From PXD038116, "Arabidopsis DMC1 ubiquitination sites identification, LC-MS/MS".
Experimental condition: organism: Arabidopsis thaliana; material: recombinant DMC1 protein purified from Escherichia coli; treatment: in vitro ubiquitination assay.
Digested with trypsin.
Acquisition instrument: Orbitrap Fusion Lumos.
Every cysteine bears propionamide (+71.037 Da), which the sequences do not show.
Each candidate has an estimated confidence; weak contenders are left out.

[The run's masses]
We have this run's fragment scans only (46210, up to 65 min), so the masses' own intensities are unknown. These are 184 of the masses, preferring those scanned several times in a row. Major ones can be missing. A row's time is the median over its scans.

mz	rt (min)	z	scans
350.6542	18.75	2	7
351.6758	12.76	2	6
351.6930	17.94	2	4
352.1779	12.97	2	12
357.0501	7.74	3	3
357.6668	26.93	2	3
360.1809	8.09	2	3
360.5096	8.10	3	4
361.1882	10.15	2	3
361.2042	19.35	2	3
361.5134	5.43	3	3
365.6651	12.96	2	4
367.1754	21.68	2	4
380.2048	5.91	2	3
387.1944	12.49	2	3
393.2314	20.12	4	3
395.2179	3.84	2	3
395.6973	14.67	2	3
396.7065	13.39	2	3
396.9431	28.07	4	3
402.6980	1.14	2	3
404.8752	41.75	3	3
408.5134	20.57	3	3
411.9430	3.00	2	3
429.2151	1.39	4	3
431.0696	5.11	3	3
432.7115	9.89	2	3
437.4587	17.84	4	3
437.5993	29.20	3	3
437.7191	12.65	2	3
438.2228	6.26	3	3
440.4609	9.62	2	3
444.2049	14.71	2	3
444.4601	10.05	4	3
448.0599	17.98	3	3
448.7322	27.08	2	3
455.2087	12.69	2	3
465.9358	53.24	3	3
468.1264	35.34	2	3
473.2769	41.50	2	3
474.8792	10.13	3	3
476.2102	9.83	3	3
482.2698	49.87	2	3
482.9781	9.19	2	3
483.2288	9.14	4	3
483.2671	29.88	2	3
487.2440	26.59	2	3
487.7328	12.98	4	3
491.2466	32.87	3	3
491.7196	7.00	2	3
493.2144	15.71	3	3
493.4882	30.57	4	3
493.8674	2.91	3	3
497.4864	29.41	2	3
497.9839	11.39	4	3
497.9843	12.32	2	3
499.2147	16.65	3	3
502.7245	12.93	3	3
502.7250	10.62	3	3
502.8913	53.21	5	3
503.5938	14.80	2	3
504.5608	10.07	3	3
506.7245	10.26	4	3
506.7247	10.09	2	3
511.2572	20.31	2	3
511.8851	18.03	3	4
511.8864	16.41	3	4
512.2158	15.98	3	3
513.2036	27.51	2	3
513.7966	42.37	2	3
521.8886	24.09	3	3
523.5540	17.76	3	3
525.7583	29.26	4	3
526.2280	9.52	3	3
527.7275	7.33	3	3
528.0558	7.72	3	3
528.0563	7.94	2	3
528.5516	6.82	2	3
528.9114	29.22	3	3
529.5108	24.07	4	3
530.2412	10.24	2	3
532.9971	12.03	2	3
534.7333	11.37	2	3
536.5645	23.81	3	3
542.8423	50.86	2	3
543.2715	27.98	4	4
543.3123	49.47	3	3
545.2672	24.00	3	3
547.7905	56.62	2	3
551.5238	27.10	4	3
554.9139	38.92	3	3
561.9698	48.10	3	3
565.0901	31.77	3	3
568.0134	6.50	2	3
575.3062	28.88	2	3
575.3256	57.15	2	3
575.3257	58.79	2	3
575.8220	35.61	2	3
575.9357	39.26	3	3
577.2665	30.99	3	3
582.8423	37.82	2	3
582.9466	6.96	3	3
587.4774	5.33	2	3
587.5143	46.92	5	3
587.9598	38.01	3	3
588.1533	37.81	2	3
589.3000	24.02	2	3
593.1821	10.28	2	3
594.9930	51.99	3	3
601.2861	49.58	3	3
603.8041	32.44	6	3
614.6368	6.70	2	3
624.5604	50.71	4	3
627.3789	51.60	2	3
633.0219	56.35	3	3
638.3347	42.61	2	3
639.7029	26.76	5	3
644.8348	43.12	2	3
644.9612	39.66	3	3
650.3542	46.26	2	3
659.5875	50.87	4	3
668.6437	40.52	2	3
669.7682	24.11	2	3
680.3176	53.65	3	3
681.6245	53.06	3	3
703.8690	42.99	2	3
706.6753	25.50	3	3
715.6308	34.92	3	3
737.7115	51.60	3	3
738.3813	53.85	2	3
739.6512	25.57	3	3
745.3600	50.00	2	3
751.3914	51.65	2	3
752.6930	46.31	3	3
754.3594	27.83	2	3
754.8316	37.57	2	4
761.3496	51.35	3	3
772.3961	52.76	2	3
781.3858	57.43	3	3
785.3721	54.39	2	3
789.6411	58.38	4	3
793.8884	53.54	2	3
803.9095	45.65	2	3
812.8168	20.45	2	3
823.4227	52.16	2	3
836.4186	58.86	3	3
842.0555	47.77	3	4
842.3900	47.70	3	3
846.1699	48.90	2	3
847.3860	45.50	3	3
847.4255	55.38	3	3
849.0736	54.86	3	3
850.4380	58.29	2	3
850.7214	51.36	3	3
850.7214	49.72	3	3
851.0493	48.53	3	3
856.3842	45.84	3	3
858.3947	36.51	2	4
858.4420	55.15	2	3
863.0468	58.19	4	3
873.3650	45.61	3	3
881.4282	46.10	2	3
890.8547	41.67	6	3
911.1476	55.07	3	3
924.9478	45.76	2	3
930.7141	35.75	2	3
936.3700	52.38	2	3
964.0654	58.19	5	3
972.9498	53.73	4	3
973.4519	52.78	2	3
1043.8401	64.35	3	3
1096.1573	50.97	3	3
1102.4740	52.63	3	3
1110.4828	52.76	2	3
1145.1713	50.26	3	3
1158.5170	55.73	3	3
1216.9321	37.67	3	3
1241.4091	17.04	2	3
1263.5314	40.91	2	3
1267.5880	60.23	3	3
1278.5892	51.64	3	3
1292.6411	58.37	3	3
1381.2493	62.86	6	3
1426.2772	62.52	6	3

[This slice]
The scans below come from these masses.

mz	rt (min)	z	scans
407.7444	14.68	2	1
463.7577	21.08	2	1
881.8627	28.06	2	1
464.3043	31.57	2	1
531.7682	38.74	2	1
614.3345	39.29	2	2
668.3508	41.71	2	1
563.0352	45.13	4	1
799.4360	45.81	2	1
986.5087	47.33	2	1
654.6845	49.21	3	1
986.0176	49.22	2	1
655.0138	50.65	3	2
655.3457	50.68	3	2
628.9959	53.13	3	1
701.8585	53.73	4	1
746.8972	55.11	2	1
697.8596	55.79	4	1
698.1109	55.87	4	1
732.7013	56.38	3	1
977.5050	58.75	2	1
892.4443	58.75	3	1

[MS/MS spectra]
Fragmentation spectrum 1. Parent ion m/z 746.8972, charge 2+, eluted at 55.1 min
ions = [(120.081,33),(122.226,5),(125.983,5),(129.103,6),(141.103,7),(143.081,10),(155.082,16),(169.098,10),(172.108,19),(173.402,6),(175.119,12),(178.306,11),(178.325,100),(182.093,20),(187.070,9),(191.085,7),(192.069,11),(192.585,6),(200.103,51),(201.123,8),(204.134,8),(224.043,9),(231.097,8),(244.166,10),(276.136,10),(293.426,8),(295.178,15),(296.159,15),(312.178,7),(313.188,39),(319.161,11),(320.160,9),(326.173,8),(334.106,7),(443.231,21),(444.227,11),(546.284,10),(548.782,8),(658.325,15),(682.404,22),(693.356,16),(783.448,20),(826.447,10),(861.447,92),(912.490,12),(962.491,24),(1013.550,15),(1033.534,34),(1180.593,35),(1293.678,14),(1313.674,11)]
Hits:
#1 QAIFATPAFQVDGK	almost certain, 99%
Fragment ions: 120.081 [F immonium], 129.103 [y1-H2O], 141.103 [int. PA-CO], 169.098 [int. PA], 172.108 [a2], 182.093 [b2-H2O], 200.103 [b2], 204.134 [y2], 276.136 [int. FQ], 295.178 [b3-H2O], 296.159 [b3-NH3], 313.188 [b3], 319.161 [y3], 320.160 [int. FAT], 443.231 [b4-NH3], 444.227 [int. PAFQ], 546.284 [y5], 693.356 [y6], 861.447 [y8], 962.491 [y9], 1033.534 [y10], 1180.593 [y11], 1293.678 [y12]

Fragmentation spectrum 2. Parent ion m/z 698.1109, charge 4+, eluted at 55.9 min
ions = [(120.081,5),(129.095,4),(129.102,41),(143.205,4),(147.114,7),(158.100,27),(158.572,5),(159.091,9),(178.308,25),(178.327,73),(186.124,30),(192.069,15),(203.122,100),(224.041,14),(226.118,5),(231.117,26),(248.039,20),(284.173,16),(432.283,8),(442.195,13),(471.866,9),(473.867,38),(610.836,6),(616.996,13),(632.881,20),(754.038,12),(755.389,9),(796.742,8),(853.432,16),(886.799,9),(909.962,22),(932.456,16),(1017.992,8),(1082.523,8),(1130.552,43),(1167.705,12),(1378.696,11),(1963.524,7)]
Hits:
#1 MVLGKPQTDPTLEWFLSHCHIHK picked at isotope +1	highly likely, 90%
Fragment ions: 120.081 [F immonium], 129.102 [y1-H2O], 147.114 [y1], 159.091 [W immonium], 186.124 [int. GK], 203.122 [a2], 226.118 [int. PQ], 231.117 [b2], 284.173 [y2], 442.195 [int. PQTD], 754.038 [y18^3], 796.742 [y19^3], 853.432 [y21^3], 909.962 [y14^2], 932.456 [y7], 1017.992 [y16^2], 1130.552 [y18^2], 1378.696 [y10]

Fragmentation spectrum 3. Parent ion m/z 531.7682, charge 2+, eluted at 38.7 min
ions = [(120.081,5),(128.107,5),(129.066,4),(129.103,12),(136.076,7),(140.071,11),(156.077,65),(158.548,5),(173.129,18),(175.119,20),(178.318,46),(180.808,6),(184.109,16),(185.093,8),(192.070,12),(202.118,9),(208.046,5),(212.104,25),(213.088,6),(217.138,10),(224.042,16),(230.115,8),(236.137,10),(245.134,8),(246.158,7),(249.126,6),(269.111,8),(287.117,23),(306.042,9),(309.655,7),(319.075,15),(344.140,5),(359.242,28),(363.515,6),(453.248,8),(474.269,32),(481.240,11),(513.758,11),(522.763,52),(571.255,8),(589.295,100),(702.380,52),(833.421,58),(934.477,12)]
Hits:
#1 QTMIDDIAR	almost certain, 99%
Fragment ions: 175.119 [y1], 202.118 [a2], 212.104 [b2-H2O], 213.088 [b2-NH3], 217.138 [int. MI-CO], 230.115 [b2], 245.134 [int. MI], 246.158 [y2], 359.242 [y3], 474.269 [y4], 522.763 [precursor-H2O^2], 571.255 [b5-H2O], 589.295 [y5], 702.380 [y6], 833.421 [y7], 934.477 [y8]

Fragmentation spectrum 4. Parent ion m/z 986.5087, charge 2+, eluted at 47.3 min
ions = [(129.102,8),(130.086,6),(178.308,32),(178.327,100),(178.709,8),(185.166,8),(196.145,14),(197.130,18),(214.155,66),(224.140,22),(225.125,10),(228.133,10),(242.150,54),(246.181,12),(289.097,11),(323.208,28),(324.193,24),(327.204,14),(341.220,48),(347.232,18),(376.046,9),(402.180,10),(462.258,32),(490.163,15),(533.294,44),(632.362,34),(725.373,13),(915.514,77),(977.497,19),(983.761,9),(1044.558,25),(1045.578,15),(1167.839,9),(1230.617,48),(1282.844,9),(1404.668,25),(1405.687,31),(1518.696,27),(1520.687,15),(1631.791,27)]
Hits:
#1 QIVLNCGEEPSVVAN(deam)TVK	almost certain, 99%
Fragment ions: 129.102 [y1-H2O], 130.086 [y1-NH3], 214.155 [a2], 224.140 [b2-H2O], 225.125 [b2-NH3], 228.133 [int. LN], 242.150 [b2], 246.181 [y2], 289.097 [int. NC], 323.208 [b3-H2O], 324.193 [b3-NH3], 327.204 [int. VLN], 341.220 [b3], 347.232 [y3], 402.180 [int. LNC], 462.258 [y4], 490.163 [int. CGEE], 533.294 [y5], 632.362 [y6], 725.373 [b6-NH3], 915.514 [y9], 977.497 [precursor-H2O^2], 1044.558 [y10], 1230.617 [y12], 1404.668 [y13], 1631.791 [y15]

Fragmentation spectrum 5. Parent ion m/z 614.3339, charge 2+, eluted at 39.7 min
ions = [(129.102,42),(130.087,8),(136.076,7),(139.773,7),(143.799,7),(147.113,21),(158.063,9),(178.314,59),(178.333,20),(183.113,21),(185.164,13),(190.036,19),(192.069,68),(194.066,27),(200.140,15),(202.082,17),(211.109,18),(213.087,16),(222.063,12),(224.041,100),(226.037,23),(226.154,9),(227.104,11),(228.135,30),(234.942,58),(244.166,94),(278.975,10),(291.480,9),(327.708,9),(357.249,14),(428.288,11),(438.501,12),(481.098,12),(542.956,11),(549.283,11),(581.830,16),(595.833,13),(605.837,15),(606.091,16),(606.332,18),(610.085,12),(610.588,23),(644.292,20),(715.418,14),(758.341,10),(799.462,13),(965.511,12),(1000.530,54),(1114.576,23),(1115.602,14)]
Hits:
#1 INSNEELALPK	almost certain, 99%
Fragment ions: 129.102 [y1-H2O], 130.087 [y1-NH3], 147.113 [y1], 200.140 [a2], 211.109 [b2-NH3], 226.154 [y2-H2O], 228.135 [b2], 244.166 [y2], 357.249 [y3], 428.288 [y4], 549.283 [y10-NH3^2], 799.462 [y7], 1000.530 [y9], 1114.576 [y10]

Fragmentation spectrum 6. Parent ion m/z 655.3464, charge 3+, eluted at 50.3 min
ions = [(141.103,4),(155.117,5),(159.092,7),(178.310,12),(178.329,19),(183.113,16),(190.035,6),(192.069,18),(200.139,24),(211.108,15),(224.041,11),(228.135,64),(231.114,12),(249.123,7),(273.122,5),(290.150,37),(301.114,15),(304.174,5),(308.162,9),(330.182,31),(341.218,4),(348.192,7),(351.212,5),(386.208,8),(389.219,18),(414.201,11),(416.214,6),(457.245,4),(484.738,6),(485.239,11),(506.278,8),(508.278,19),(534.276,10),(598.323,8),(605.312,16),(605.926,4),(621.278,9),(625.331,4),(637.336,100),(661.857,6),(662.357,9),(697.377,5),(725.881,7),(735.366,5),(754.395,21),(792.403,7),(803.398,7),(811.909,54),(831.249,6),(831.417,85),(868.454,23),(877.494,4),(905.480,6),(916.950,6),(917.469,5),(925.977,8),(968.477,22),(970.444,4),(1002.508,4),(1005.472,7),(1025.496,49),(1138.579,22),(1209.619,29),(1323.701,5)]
Hits:
#1 INLN(deam)GGAIALGHPLGCSGAR picked at isotope +1	highly likely, 90%
Fragment ions: 200.139 [a2], 211.108 [b2-NH3], 228.135 [b2], 301.114 [int. N(deam)GGA], 341.218 [b3], 416.214 [y8^2], 484.738 [y9^2], 485.239 [y9^2 iso1], 605.312 [y12^2], 621.278 [y6], 661.857 [y13^2], 662.357 [y13^2 iso1], 697.377 [y14^2], 725.881 [y15^2], 803.398 [y17-NH3^2], 811.909 [y17^2], 831.417 [y8], 868.454 [y18^2], 916.950 [y19-NH3^2], 968.477 [y9], 1025.496 [y10], 1138.579 [y11], 1209.619 [y12]

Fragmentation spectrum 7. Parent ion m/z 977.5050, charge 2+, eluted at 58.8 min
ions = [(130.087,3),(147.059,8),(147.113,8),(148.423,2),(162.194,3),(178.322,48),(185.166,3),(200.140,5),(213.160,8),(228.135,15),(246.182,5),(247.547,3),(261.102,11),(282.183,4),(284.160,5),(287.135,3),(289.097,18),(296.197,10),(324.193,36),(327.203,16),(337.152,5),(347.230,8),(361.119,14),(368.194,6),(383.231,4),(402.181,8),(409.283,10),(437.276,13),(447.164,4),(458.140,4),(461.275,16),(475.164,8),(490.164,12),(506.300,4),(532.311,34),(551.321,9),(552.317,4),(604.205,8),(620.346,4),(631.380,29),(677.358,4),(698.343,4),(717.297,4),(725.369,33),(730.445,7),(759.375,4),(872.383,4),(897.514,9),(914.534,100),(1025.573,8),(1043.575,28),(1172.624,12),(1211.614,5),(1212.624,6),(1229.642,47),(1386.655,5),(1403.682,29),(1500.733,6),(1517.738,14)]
Hits:
#1 (pyro)-QIVLNCGEEPSVVANTVK	almost certain, 99%
Fragment ions: 130.087 [y1-NH3], 147.113 [y1], 185.166 [int. IV-CO], 200.140 [int. LN-CO], 213.160 [int. IV], 228.135 [int. LN], 246.182 [y2], 261.102 [int. NC-CO], 284.160 [int. PSV], 287.135 [int. ANT], 289.097 [int. NC], 296.197 [a3], 324.193 [b3], 327.203 [int. VLN], 347.230 [y3], 361.119 [int. CGE], 383.231 [int. PSVV], 402.181 [int. LNC], 409.283 [a4], 437.276 [b4], 461.275 [y4], 475.164 [int. NCGE], 490.164 [int. CGEE], 532.311 [y5], 551.321 [b5], 631.380 [y6], 725.369 [b6], 730.445 [y7], 759.375 [y14^2], 897.514 [y9-NH3], 914.534 [y9], 1025.573 [y10-H2O], 1043.575 [y10], 1172.624 [y11], 1212.624 [y12-NH3], 1229.642 [y12], 1386.655 [y13-NH3], 1403.682 [y13], 1517.738 [y14]

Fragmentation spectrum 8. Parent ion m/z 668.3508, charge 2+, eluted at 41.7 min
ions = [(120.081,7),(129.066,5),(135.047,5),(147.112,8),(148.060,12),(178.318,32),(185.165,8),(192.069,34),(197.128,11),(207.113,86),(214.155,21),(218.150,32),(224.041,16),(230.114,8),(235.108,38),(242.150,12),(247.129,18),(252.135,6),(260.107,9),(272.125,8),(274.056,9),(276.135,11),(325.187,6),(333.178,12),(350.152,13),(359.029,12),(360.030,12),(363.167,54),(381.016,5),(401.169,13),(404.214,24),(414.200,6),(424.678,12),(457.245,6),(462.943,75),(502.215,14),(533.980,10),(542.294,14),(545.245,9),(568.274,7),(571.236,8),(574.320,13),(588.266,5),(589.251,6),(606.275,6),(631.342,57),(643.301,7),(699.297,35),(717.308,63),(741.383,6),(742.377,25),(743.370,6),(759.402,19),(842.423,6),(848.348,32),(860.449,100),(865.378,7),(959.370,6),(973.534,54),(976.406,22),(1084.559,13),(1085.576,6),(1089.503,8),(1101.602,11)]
Hits:
#1 SFQITQGGIADAK	almost certain, 99%
Fragment ions: 120.081 [F immonium], 147.112 [y1], 207.113 [a2], 214.155 [int. QI-CO], 218.150 [y2], 230.114 [int. TQ], 235.108 [b2], 242.150 [int. QI], 276.135 [int. FQ], 333.178 [y3], 363.167 [b3], 404.214 [y4], 542.294 [y11-H2O^2], 574.320 [y6], 631.342 [y7], 742.377 [y8-NH3], 759.402 [y8], 860.449 [y9], 973.534 [y10], 1084.559 [y11-NH3], 1101.602 [y11]

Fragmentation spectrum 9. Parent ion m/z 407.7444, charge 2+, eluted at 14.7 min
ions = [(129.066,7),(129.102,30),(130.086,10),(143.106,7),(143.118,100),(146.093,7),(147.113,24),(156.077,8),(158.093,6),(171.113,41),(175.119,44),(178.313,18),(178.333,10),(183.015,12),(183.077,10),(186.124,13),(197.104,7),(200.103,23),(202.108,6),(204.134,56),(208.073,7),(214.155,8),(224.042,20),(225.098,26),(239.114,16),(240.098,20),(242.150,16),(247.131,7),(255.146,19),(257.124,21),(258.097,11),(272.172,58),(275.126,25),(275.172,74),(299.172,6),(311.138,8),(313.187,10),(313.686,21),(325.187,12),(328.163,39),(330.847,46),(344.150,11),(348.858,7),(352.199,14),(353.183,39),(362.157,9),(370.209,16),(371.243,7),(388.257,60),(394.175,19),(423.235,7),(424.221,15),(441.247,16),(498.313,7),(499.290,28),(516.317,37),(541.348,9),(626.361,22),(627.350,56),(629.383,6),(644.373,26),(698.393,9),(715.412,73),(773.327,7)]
Hits:
#1 VAQQLAGK	almost certain, 99%
Fragment ions: 129.066 [int. AG], 129.102 [y1-H2O], 130.086 [y1-NH3], 143.118 [a2], 147.113 [y1], 171.113 [b2], 186.124 [y2-H2O], 200.103 [int. AQ], 204.134 [y2], 214.155 [int. QL-CO], 242.150 [int. QL], 257.124 [int. QQ], 275.172 [y3], 299.172 [b3], 313.187 [int. QLA], 328.163 [int. AQQ], 370.209 [int. QQL], 388.257 [y4], 441.247 [int. AQQL], 499.290 [y5-NH3], 516.317 [y5], 627.350 [y6-NH3], 644.373 [y6], 698.393 [y7-NH3], 715.412 [y7]

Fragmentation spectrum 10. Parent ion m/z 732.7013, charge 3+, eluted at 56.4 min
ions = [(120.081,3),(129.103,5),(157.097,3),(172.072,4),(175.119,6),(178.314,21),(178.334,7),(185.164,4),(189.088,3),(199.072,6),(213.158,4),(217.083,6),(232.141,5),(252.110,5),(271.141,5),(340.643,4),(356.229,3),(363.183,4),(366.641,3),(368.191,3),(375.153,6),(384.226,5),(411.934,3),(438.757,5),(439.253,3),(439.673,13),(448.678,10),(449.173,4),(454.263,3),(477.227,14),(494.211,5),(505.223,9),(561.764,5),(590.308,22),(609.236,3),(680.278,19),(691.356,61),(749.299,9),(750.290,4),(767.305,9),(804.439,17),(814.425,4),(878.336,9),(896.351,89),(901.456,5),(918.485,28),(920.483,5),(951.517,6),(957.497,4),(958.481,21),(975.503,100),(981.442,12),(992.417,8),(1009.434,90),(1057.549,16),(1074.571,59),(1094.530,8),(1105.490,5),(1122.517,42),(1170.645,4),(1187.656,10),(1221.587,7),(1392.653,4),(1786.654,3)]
Hits:
#1 HNNQGESELIVGNLTLNMGR	almost certain, 99%
Fragment ions: 129.103 [int. VG-CO], 157.097 [int. VG], 172.072 [int. GN], 175.119 [y1], 185.164 [int. IV-CO], 189.088 [int. ES-CO], 199.072 [int. ES-H2O], 213.158 [int. IV], 217.083 [int. ES], 232.141 [y2], 252.110 [b2], 271.141 [int. VGN], 340.643 [b6^2], 363.183 [y3], 375.153 [b7-H2O^2], 384.226 [int. IVGN], 439.673 [b8-H2O^2], 448.678 [b8^2], 477.227 [y4], 494.211 [b4], 505.223 [b9^2], 561.764 [b10^2], 590.308 [y5], 680.278 [b6], 691.356 [y6], 749.299 [b7-H2O], 767.305 [b7], 804.439 [y7], 814.425 [y15-H2O^2], 878.336 [b8-H2O], 896.351 [b8], 901.456 [y8-NH3], 918.485 [y8], 957.497 [y9-H2O], 958.481 [y9-NH3], 975.503 [y9], 981.442 [a9], 992.417 [b9-NH3], 1009.434 [b9], 1057.549 [y10-NH3], 1074.571 [y10], 1094.530 [a10], 1105.490 [b10-NH3], 1122.517 [b10], 1187.656 [y11], 1221.587 [b11], 1392.653 [b13]

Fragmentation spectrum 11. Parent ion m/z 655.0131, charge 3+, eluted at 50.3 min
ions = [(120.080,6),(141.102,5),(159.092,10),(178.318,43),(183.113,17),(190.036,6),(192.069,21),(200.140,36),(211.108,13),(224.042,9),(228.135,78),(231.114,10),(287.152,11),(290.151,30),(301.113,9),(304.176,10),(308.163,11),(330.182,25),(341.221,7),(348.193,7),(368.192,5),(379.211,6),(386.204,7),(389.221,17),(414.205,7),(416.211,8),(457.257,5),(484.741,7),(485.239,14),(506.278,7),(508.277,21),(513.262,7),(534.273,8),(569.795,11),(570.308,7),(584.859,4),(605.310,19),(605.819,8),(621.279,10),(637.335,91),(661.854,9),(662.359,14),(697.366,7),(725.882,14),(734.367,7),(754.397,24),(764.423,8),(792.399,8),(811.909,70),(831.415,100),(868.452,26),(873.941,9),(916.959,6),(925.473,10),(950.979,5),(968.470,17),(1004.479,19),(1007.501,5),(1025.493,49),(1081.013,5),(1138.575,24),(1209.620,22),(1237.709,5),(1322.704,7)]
Hits:
#1 INLN(deam)GGAIALGHPLGCSGAR	highly likely, 95%
Fragment ions: 200.140 [a2], 211.108 [b2-NH3], 228.135 [b2], 301.113 [int. N(deam)GGA], 341.221 [b3], 379.211 [int. ALGH], 416.211 [y8^2], 484.741 [y9^2], 513.262 [b5], 569.795 [y11^2], 605.310 [y12^2], 621.279 [y6], 661.854 [y13^2], 662.359 [y13^2 iso1], 697.366 [y14^2], 725.882 [y15^2], 734.367 [y7], 811.909 [y17^2], 831.415 [y8], 868.452 [y18^2], 916.959 [y19-NH3^2], 925.473 [y19^2], 968.470 [y9], 1025.493 [y10], 1138.575 [y11], 1209.620 [y12], 1322.704 [y13]

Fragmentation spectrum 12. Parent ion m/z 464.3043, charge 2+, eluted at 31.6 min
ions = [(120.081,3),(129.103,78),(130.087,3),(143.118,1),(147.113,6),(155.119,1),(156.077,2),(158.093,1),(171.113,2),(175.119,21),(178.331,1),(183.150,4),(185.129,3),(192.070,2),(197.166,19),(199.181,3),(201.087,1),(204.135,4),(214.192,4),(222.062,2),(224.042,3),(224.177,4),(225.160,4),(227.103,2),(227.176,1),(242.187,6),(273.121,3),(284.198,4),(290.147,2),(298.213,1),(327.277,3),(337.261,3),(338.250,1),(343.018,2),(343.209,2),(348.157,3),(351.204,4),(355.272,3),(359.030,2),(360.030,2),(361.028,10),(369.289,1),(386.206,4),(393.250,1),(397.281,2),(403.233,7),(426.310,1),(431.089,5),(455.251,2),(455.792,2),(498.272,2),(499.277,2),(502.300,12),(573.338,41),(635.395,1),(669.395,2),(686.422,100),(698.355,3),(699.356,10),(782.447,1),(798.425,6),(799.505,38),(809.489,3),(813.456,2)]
Hits:
#1 KIIAVIDR	almost certain, 99%
Fragment ions: 143.118 [int. AV-CO], 158.093 [y1-NH3], 171.113 [int. AV], 175.119 [y1], 185.129 [int. IA], 199.181 [int. II-CO], 214.192 [a2], 224.177 [b2-H2O], 225.160 [b2-NH3], 227.176 [int. II], 242.187 [b2], 273.121 [y2-NH3], 284.198 [int. IAV], 290.147 [y2], 298.213 [int. IIA], 327.277 [a3], 337.261 [b3-H2O], 355.272 [b3], 386.206 [y3-NH3], 397.281 [int. IIAV], 403.233 [y3], 426.310 [b4], 455.792 [precursor-NH3^2], 502.300 [y4], 573.338 [y5], 669.395 [y6-NH3], 686.422 [y6], 799.505 [y7]

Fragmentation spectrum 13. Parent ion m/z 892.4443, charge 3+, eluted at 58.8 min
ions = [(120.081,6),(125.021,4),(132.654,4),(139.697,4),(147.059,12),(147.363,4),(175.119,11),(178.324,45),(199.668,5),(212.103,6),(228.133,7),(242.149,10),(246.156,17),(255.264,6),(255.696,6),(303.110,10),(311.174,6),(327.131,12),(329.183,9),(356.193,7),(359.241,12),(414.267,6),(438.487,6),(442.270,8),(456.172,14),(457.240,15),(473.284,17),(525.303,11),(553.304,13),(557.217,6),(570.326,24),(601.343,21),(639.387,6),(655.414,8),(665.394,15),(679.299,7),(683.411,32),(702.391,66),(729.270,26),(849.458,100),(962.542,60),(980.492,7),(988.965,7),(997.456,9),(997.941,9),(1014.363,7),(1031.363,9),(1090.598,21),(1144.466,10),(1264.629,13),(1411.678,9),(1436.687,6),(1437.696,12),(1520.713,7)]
Hits:
#1 LTGGLQLPNDETGDCQLFTQNLAR	almost certain, 99%
Fragment ions: 120.081 [F immonium], 175.119 [y1], 212.103 [int. PN], 228.133 [int. NL], 242.149 [int. LQ], 246.156 [y2], 303.110 [int. CQ], 311.174 [b4-H2O], 327.131 [int. PND], 329.183 [b4], 356.193 [int. QNL], 359.241 [y3], 442.270 [b5], 456.172 [int. PNDE], 457.240 [int. TQNL], 473.284 [y4], 553.304 [b6-NH3], 570.326 [b6], 601.343 [y5], 655.414 [a7], 665.394 [b7-H2O], 683.411 [b7], 702.391 [y6], 849.458 [y7], 962.542 [y8], 1090.598 [y9], 1411.678 [b14], 1436.687 [y12], 1520.713 [y13-NH3]

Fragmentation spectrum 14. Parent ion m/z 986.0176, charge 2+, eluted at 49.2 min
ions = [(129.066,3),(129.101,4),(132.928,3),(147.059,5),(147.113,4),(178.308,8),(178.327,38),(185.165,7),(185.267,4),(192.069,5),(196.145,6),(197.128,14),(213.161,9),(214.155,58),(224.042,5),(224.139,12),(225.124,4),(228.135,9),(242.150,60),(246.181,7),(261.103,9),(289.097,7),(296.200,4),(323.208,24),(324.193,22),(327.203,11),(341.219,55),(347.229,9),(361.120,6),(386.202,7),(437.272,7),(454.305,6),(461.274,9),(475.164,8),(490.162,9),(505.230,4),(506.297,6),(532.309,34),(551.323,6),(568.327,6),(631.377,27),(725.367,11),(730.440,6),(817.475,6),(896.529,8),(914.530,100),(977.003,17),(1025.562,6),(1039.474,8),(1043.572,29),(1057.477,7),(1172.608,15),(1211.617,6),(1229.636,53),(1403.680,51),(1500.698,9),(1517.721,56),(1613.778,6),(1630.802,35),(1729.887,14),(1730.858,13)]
Against scan 4, this peptide measures about 0.98 Da lighter. The peaks in common include scan 4's b2, b3, y2 and y3. Shifted by that mass: that scan's y4 to 461.274, y5 to 532.309, y6 to 631.377, y9 to 914.530, y10 to 1043.572.
Hits:
#1 QIVLNCGEEPSVVANTVK	almost certain, 99%
Fragment ions: 129.101 [y1-H2O], 147.113 [y1], 185.165 [int. IV-CO], 213.161 [int. IV], 214.155 [a2], 224.139 [b2-H2O], 225.124 [b2-NH3], 228.135 [int. LN], 242.150 [b2], 246.181 [y2], 261.103 [int. NC-CO], 289.097 [int. NC], 323.208 [b3-H2O], 324.193 [b3-NH3], 327.203 [int. VLN], 341.219 [b3], 347.229 [y3], 361.120 [int. CGE], 386.202 [int. VANT], 437.272 [b4-NH3], 454.305 [b4], 461.274 [y4], 475.164 [int. NCGE], 490.162 [int. CGEE], 532.309 [y5], 551.323 [b5-NH3], 631.377 [y6], 725.367 [b6-NH3], 730.440 [y7], 817.475 [y8], 896.529 [y9-H2O], 914.530 [y9], 977.003 [precursor-H2O^2], 1025.562 [y10-H2O], 1039.474 [b9-H2O], 1043.572 [y10], 1172.608 [y11], 1211.617 [y12-H2O], 1229.636 [y12], 1403.680 [y13], 1500.698 [y14-NH3], 1517.721 [y14], 1613.778 [y15-NH3], 1630.802 [y15], 1729.887 [y16]

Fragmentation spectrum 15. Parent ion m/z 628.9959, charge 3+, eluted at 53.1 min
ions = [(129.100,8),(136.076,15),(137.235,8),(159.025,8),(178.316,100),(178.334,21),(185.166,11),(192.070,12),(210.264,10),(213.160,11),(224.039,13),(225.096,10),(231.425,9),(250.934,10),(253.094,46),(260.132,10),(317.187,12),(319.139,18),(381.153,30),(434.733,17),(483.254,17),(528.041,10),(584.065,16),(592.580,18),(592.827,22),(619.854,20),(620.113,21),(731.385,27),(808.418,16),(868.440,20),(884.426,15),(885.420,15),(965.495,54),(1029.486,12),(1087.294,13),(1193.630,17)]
Hits:
#1 DHQIVVDIPHGEAWLR	about even, 45%
#2 DHQIVVDLPHGEAWLR	about even, 45%
These differ only by I and L, which have the same mass.
Fragment ions for the leading candidate: 225.096 [a2], 253.094 [b2], 381.153 [b3], 434.733 [y7^2], 483.254 [y8^2], 731.385 [y6], 808.418 [y14-NH3^2], 868.440 [y7], 965.495 [y8], 1193.630 [y10]

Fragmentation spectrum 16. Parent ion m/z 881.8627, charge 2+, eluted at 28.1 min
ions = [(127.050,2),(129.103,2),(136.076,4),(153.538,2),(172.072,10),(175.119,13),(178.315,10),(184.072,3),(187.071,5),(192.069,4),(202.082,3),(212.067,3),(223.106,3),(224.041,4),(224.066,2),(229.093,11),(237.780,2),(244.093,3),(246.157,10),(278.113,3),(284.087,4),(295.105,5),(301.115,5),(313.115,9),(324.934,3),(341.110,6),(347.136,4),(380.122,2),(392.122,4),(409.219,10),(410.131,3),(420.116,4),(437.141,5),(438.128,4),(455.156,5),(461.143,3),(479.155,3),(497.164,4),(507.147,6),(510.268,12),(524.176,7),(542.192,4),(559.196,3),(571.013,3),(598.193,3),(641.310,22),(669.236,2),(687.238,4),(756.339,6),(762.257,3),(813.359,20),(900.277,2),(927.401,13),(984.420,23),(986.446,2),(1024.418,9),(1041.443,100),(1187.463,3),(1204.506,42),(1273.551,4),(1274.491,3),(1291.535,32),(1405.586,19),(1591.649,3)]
Hits:
#1 GNGENSYGGNGDMTYAR	almost certain, 99%
Fragment ions: 136.076 [Y immonium], 172.072 [b2], 175.119 [y1], 184.072 [int. NS-H2O], 187.071 [int. GE], 202.082 [int. NS], 212.067 [b3-NH3], 229.093 [b3], 244.093 [int. EN], 246.157 [y2], 278.113 [int. YGG], 301.115 [int. NGE], 341.110 [b4-NH3], 409.219 [y3], 455.156 [b5-NH3], 510.268 [y4], 641.310 [y5], 756.339 [y6], 813.359 [y7], 927.401 [y8], 984.420 [y9], 1024.418 [y10-NH3], 1041.443 [y10], 1204.506 [y11], 1291.535 [y12], 1405.586 [y13], 1591.649 [y15]

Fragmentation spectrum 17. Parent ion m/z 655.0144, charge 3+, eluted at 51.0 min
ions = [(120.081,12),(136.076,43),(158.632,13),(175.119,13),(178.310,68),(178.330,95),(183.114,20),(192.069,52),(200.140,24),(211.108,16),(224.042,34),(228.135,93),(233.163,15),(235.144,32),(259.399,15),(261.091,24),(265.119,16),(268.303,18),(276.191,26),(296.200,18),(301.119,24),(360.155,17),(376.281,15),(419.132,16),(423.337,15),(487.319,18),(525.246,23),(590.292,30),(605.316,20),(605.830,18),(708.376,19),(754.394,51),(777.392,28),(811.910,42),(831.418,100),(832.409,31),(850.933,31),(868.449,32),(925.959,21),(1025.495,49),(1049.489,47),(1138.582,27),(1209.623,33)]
Same precursor as scan 11. Recurring here: that scan's b2, y8, y10, y11, y12, y12^2, y17^2 and y18^2.
Hits:
#1 INLN(deam)GGAIALGHPLGCSGAR	highly likely, 90%
Fragment ions: 175.119 [y1], 200.140 [a2], 211.108 [b2-NH3], 228.135 [b2], 605.316 [y12^2], 811.910 [y17^2], 831.418 [y8], 850.933 [b18-NH3^2], 868.449 [y18^2], 1025.495 [y10], 1138.582 [y11], 1209.623 [y12]

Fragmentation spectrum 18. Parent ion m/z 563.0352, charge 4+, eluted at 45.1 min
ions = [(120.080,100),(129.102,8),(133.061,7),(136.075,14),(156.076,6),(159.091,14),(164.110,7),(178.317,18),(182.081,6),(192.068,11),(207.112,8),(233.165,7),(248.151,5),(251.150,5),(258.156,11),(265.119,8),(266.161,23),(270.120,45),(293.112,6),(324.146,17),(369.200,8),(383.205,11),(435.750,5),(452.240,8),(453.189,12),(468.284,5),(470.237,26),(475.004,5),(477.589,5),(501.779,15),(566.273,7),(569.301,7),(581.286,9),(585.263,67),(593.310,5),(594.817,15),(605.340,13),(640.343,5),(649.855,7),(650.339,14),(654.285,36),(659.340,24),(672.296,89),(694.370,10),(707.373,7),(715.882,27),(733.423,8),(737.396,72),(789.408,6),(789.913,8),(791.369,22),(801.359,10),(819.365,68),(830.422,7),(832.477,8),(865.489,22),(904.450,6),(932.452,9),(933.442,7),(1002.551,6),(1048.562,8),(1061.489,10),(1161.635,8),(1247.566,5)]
Hits:
#1 RTPDDSFLEWHKPASVLHN	almost certain, 99%
Fragment ions: 120.080 [F immonium], 133.061 [y1], 159.091 [W immonium], 251.150 [int. LH], 258.156 [b2], 266.161 [int. HK], 270.120 [y2], 324.146 [int. WH], 369.200 [y7^2], 383.205 [y3], 452.240 [int. WHK], 453.189 [int. EWH], 468.284 [int. PASVL], 470.237 [b4], 477.589 [y12^3], 501.779 [y9^2], 566.273 [int. LEWH], 569.301 [y5], 581.286 [int. EWHK], 585.263 [b5], 594.817 [y10^2], 605.340 [int. PASVLH], 640.343 [y6], 650.339 [y11-H2O^2], 654.285 [b6-H2O], 659.340 [y11^2], 672.296 [b6], 707.373 [y12-NH3^2], 715.882 [y12^2], 737.396 [y7], 789.408 [y13^2], 789.913 [y13^2 iso1], 791.369 [a7], 801.359 [b7-H2O], 819.365 [b7], 865.489 [y8], 904.450 [a8], 932.452 [b8], 1002.551 [y9], 1061.489 [b9], 1247.566 [b10]

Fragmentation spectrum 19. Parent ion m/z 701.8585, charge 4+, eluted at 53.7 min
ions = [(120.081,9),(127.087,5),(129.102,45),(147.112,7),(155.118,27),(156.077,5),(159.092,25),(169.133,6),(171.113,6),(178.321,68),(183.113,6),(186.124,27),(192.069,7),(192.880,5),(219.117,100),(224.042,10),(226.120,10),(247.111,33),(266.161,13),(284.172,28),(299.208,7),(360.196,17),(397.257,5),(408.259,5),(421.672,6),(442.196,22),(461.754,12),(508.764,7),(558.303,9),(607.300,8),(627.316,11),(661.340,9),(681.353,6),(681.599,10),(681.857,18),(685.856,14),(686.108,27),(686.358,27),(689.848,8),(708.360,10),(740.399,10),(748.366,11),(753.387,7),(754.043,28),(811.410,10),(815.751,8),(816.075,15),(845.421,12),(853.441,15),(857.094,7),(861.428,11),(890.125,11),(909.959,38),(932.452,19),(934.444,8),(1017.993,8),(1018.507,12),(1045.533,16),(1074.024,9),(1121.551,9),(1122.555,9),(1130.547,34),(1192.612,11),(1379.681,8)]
Hits:
#1 M(ox)VLGKPQTDPTLEWFLSHCHIHK	almost certain, 99%
Fragment ions: 120.081 [F immonium], 129.102 [y1-H2O], 147.112 [y1], 159.092 [W immonium], 171.113 [int. LG], 183.113 [b2-CH4SO], 186.124 [int. GK], 219.117 [a2], 226.120 [int. PQ], 247.111 [b2], 266.161 [y2-H2O], 284.172 [y2], 299.208 [int. LGK], 360.196 [b3], 397.257 [y3], 442.196 [int. PQTD], 627.316 [int. PTLEW], 685.856 [precursor-CH4SO^4], 686.108 [precursor-CH4SO^4 iso1], 686.358 [precursor-CH4SO^4 iso2], 689.848 [y10^2], 708.360 [y5], 753.387 [b7-NH3], 754.043 [y18^3], 815.751 [y20^3], 845.421 [y6], 853.441 [y21^3], 861.428 [y13^2], 909.959 [y14^2], 932.452 [y7], 1017.993 [y16^2], 1045.533 [y8], 1121.551 [y18-H2O^2], 1130.547 [y18^2], 1192.612 [y9]

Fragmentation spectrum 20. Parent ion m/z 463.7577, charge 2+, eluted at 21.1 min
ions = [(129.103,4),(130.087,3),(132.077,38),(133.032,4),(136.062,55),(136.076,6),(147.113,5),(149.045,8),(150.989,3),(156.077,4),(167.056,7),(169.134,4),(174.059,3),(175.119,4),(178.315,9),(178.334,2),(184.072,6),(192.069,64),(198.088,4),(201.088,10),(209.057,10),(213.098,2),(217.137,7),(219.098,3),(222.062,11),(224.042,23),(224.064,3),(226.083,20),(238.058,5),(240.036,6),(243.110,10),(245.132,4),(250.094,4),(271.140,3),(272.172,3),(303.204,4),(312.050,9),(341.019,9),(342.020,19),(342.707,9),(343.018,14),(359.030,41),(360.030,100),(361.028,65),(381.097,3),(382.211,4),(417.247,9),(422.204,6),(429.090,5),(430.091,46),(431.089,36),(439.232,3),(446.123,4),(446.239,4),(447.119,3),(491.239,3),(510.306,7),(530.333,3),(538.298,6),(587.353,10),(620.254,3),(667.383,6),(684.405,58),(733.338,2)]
Hits:
#1 NQPGINGVK	almost certain, 99%
Fragment ions: 129.103 [y1-H2O], 130.087 [y1-NH3], 147.113 [y1], 226.083 [b2-NH3], 243.110 [b2], 303.204 [y3], 342.707 [y7^2], 417.247 [y4], 530.333 [y5], 587.353 [y6], 667.383 [y7-NH3], 684.405 [y7]

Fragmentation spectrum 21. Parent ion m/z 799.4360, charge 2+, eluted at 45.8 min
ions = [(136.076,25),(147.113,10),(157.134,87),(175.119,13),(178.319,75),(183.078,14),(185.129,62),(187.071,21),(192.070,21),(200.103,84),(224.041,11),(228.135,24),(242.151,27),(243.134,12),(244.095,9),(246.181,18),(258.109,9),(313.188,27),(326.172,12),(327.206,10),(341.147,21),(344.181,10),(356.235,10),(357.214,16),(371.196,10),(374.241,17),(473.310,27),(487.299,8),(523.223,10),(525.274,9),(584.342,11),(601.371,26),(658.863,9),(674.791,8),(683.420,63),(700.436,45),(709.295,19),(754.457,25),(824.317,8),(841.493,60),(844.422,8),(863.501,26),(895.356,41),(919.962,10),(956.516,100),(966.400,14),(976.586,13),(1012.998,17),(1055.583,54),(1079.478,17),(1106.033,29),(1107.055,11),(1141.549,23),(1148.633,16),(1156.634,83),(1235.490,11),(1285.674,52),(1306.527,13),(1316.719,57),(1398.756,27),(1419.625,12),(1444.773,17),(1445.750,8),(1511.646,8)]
Hits:
#1 AQLETVDSAPVQALR	almost certain, 99%
Fragment ions: 175.119 [y1], 183.078 [b2-NH3], 200.103 [b2], 313.188 [b3], 326.172 [int. LET-H2O], 344.181 [int. LET], 487.299 [y4], 683.420 [y6], 754.457 [y7], 841.493 [y8], 956.516 [y9], 1055.583 [y10], 1156.634 [y11], 1285.674 [y12], 1398.756 [y13]
Likely interfering peptide: LAGEGEAGEHGAPAGDLYVQVQVK, 3+, precursor 799.07. Ions: 147.113 [y1], 185.129 [b2], 242.151 [b3], 246.181 [y2], 371.196 [b4], 374.241 [y3], 473.310 [y4], 601.371 [y5], 700.436 [y6], 863.501 [y7], 976.586 [y8], 1079.478 [b12], 1148.633 [y10], 1316.719 [y12], 1444.773 [y14]

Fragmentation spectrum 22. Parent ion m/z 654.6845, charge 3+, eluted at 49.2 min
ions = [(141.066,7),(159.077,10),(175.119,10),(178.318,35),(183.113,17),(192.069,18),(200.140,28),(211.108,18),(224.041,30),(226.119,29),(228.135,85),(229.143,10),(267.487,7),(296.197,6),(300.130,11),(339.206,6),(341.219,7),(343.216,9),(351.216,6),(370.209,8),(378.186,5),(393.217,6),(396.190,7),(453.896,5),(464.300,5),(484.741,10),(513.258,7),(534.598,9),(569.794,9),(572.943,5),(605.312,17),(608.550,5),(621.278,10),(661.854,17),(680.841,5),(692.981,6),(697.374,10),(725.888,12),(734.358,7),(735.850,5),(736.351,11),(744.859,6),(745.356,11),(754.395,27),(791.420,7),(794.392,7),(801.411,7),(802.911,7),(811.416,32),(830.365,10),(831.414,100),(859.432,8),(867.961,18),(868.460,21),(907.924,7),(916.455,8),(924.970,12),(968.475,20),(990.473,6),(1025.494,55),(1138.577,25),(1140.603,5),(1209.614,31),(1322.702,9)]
Relative to scan 11, this peptide measures about 0.99 Da lighter. Shared peaks include scan 11's y11, y11^2, y12, y12^2, y13, y13^2, y14^2 and y15^2. Shifted by that mass, divided by the ion's charge: that scan's y17^2 to 811.416, y18^2 to 867.961.
Hits:
#1 INLNGGAIALGHPLGCSGAR	almost certain, 99%
Fragment ions: 175.119 [y1], 200.140 [a2], 211.108 [b2-NH3], 228.135 [b2], 300.130 [int. NGGA], 341.219 [b3], 484.741 [y9^2], 569.794 [y11^2], 605.312 [y12^2], 621.278 [y6], 661.854 [y13^2], 697.374 [y14^2], 725.888 [y15^2], 734.358 [y7], 754.395 [y16^2], 811.416 [y17^2], 831.414 [y8], 867.961 [y18^2], 868.460 [y18^2 iso1], 968.475 [y9], 1025.494 [y10], 1138.577 [y11], 1209.614 [y12], 1322.702 [y13]

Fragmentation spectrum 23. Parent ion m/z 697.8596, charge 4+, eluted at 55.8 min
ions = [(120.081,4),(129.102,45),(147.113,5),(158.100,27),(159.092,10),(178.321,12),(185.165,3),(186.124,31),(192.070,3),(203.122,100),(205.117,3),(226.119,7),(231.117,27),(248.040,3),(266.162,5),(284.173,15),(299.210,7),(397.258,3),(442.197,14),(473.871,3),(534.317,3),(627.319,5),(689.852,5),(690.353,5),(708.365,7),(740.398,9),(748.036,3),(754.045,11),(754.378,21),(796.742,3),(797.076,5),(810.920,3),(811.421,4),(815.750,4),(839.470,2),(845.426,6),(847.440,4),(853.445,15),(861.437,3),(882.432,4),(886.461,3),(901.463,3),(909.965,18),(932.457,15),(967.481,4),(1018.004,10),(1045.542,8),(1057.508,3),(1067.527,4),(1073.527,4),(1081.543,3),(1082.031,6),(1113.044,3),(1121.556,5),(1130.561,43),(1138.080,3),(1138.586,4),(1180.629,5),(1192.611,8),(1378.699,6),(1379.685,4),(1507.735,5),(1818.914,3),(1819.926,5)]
Against scan 19, the neutral mass is about 16.00 Da lighter. Shared peaks include scan 19's y10^2, y13^2, y14^2, y16^2, y18^2, y18^3, y20^3 and y21^3. Moved by the same mass: scan 19's b2 to 231.117.
Hits:
#1 MVLGKPQTDPTLEWFLSHCHIHK	almost certain, 99%
Fragment ions: 120.081 [F immonium], 129.102 [y1-H2O], 147.113 [y1], 159.092 [W immonium], 186.124 [int. GK], 203.122 [a2], 226.119 [int. PQ], 231.117 [b2], 266.162 [y2-H2O], 284.173 [y2], 299.210 [int. LGK], 397.258 [y3], 442.197 [int. PQTD], 534.317 [y4], 627.319 [int. PTLEW], 689.852 [y10^2], 690.353 [y10^2 iso1], 708.365 [y5], 754.045 [y18^3], 754.378 [y11^2], 796.742 [y19^3], 797.076 [y19^3 iso1], 810.920 [y12^2], 811.421 [y12^2 iso1], 815.750 [y20^3], 845.426 [y6], 853.445 [y21^3], 861.437 [y13^2], 886.461 [y22^3], 901.463 [y14-NH3^2], 909.965 [y14^2], 932.457 [y7], 967.481 [y15^2], 1018.004 [y16^2], 1045.542 [y8], 1073.527 [y17-NH3^2], 1082.031 [y17^2], 1121.556 [y18-H2O^2], 1130.561 [y18^2], 1192.611 [y9], 1378.699 [y10], 1507.735 [y11], 1818.914 [y14], 1819.926 [y14 iso1]

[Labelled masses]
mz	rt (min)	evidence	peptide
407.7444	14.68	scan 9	VAQQLAGK
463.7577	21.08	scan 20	NQPGINGVK
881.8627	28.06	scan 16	GNGENSYGGNGDMTYAR
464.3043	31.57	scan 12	KIIAVIDR
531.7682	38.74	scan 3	QTMIDDIAR
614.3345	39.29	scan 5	INSNEELALPK
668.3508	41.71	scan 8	SFQITQGGIADAK
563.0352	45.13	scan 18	RTPDDSFLEWHKPASVLHN
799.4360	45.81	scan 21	AQLETVDSAPVQALR
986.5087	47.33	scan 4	QIVLNCGEEPSVVAN(deam)TVK
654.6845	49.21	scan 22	INLNGGAIALGHPLGCSGAR
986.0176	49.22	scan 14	QIVLNCGEEPSVVANTVK
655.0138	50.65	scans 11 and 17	INLN(deam)GGAIALGHPLGCSGAR
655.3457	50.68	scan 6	INLN(deam)GGAIALGHPLGCSGAR picked at isotope +1
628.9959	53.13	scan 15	DHQIVVDIPHGEAWLR (I or L uncertain)
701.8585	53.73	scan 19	M(ox)VLGKPQTDPTLEWFLSHCHIHK
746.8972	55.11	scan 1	QAIFATPAFQVDGK
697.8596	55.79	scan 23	MVLGKPQTDPTLEWFLSHCHIHK
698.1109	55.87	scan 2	MVLGKPQTDPTLEWFLSHCHIHK picked at isotope +1
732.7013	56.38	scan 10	HNNQGESELIVGNLTLNMGR
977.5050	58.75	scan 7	(pyro)-QIVLNCGEEPSVVANTVK
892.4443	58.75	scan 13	LTGGLQLPNDETGDCQLFTQNLAR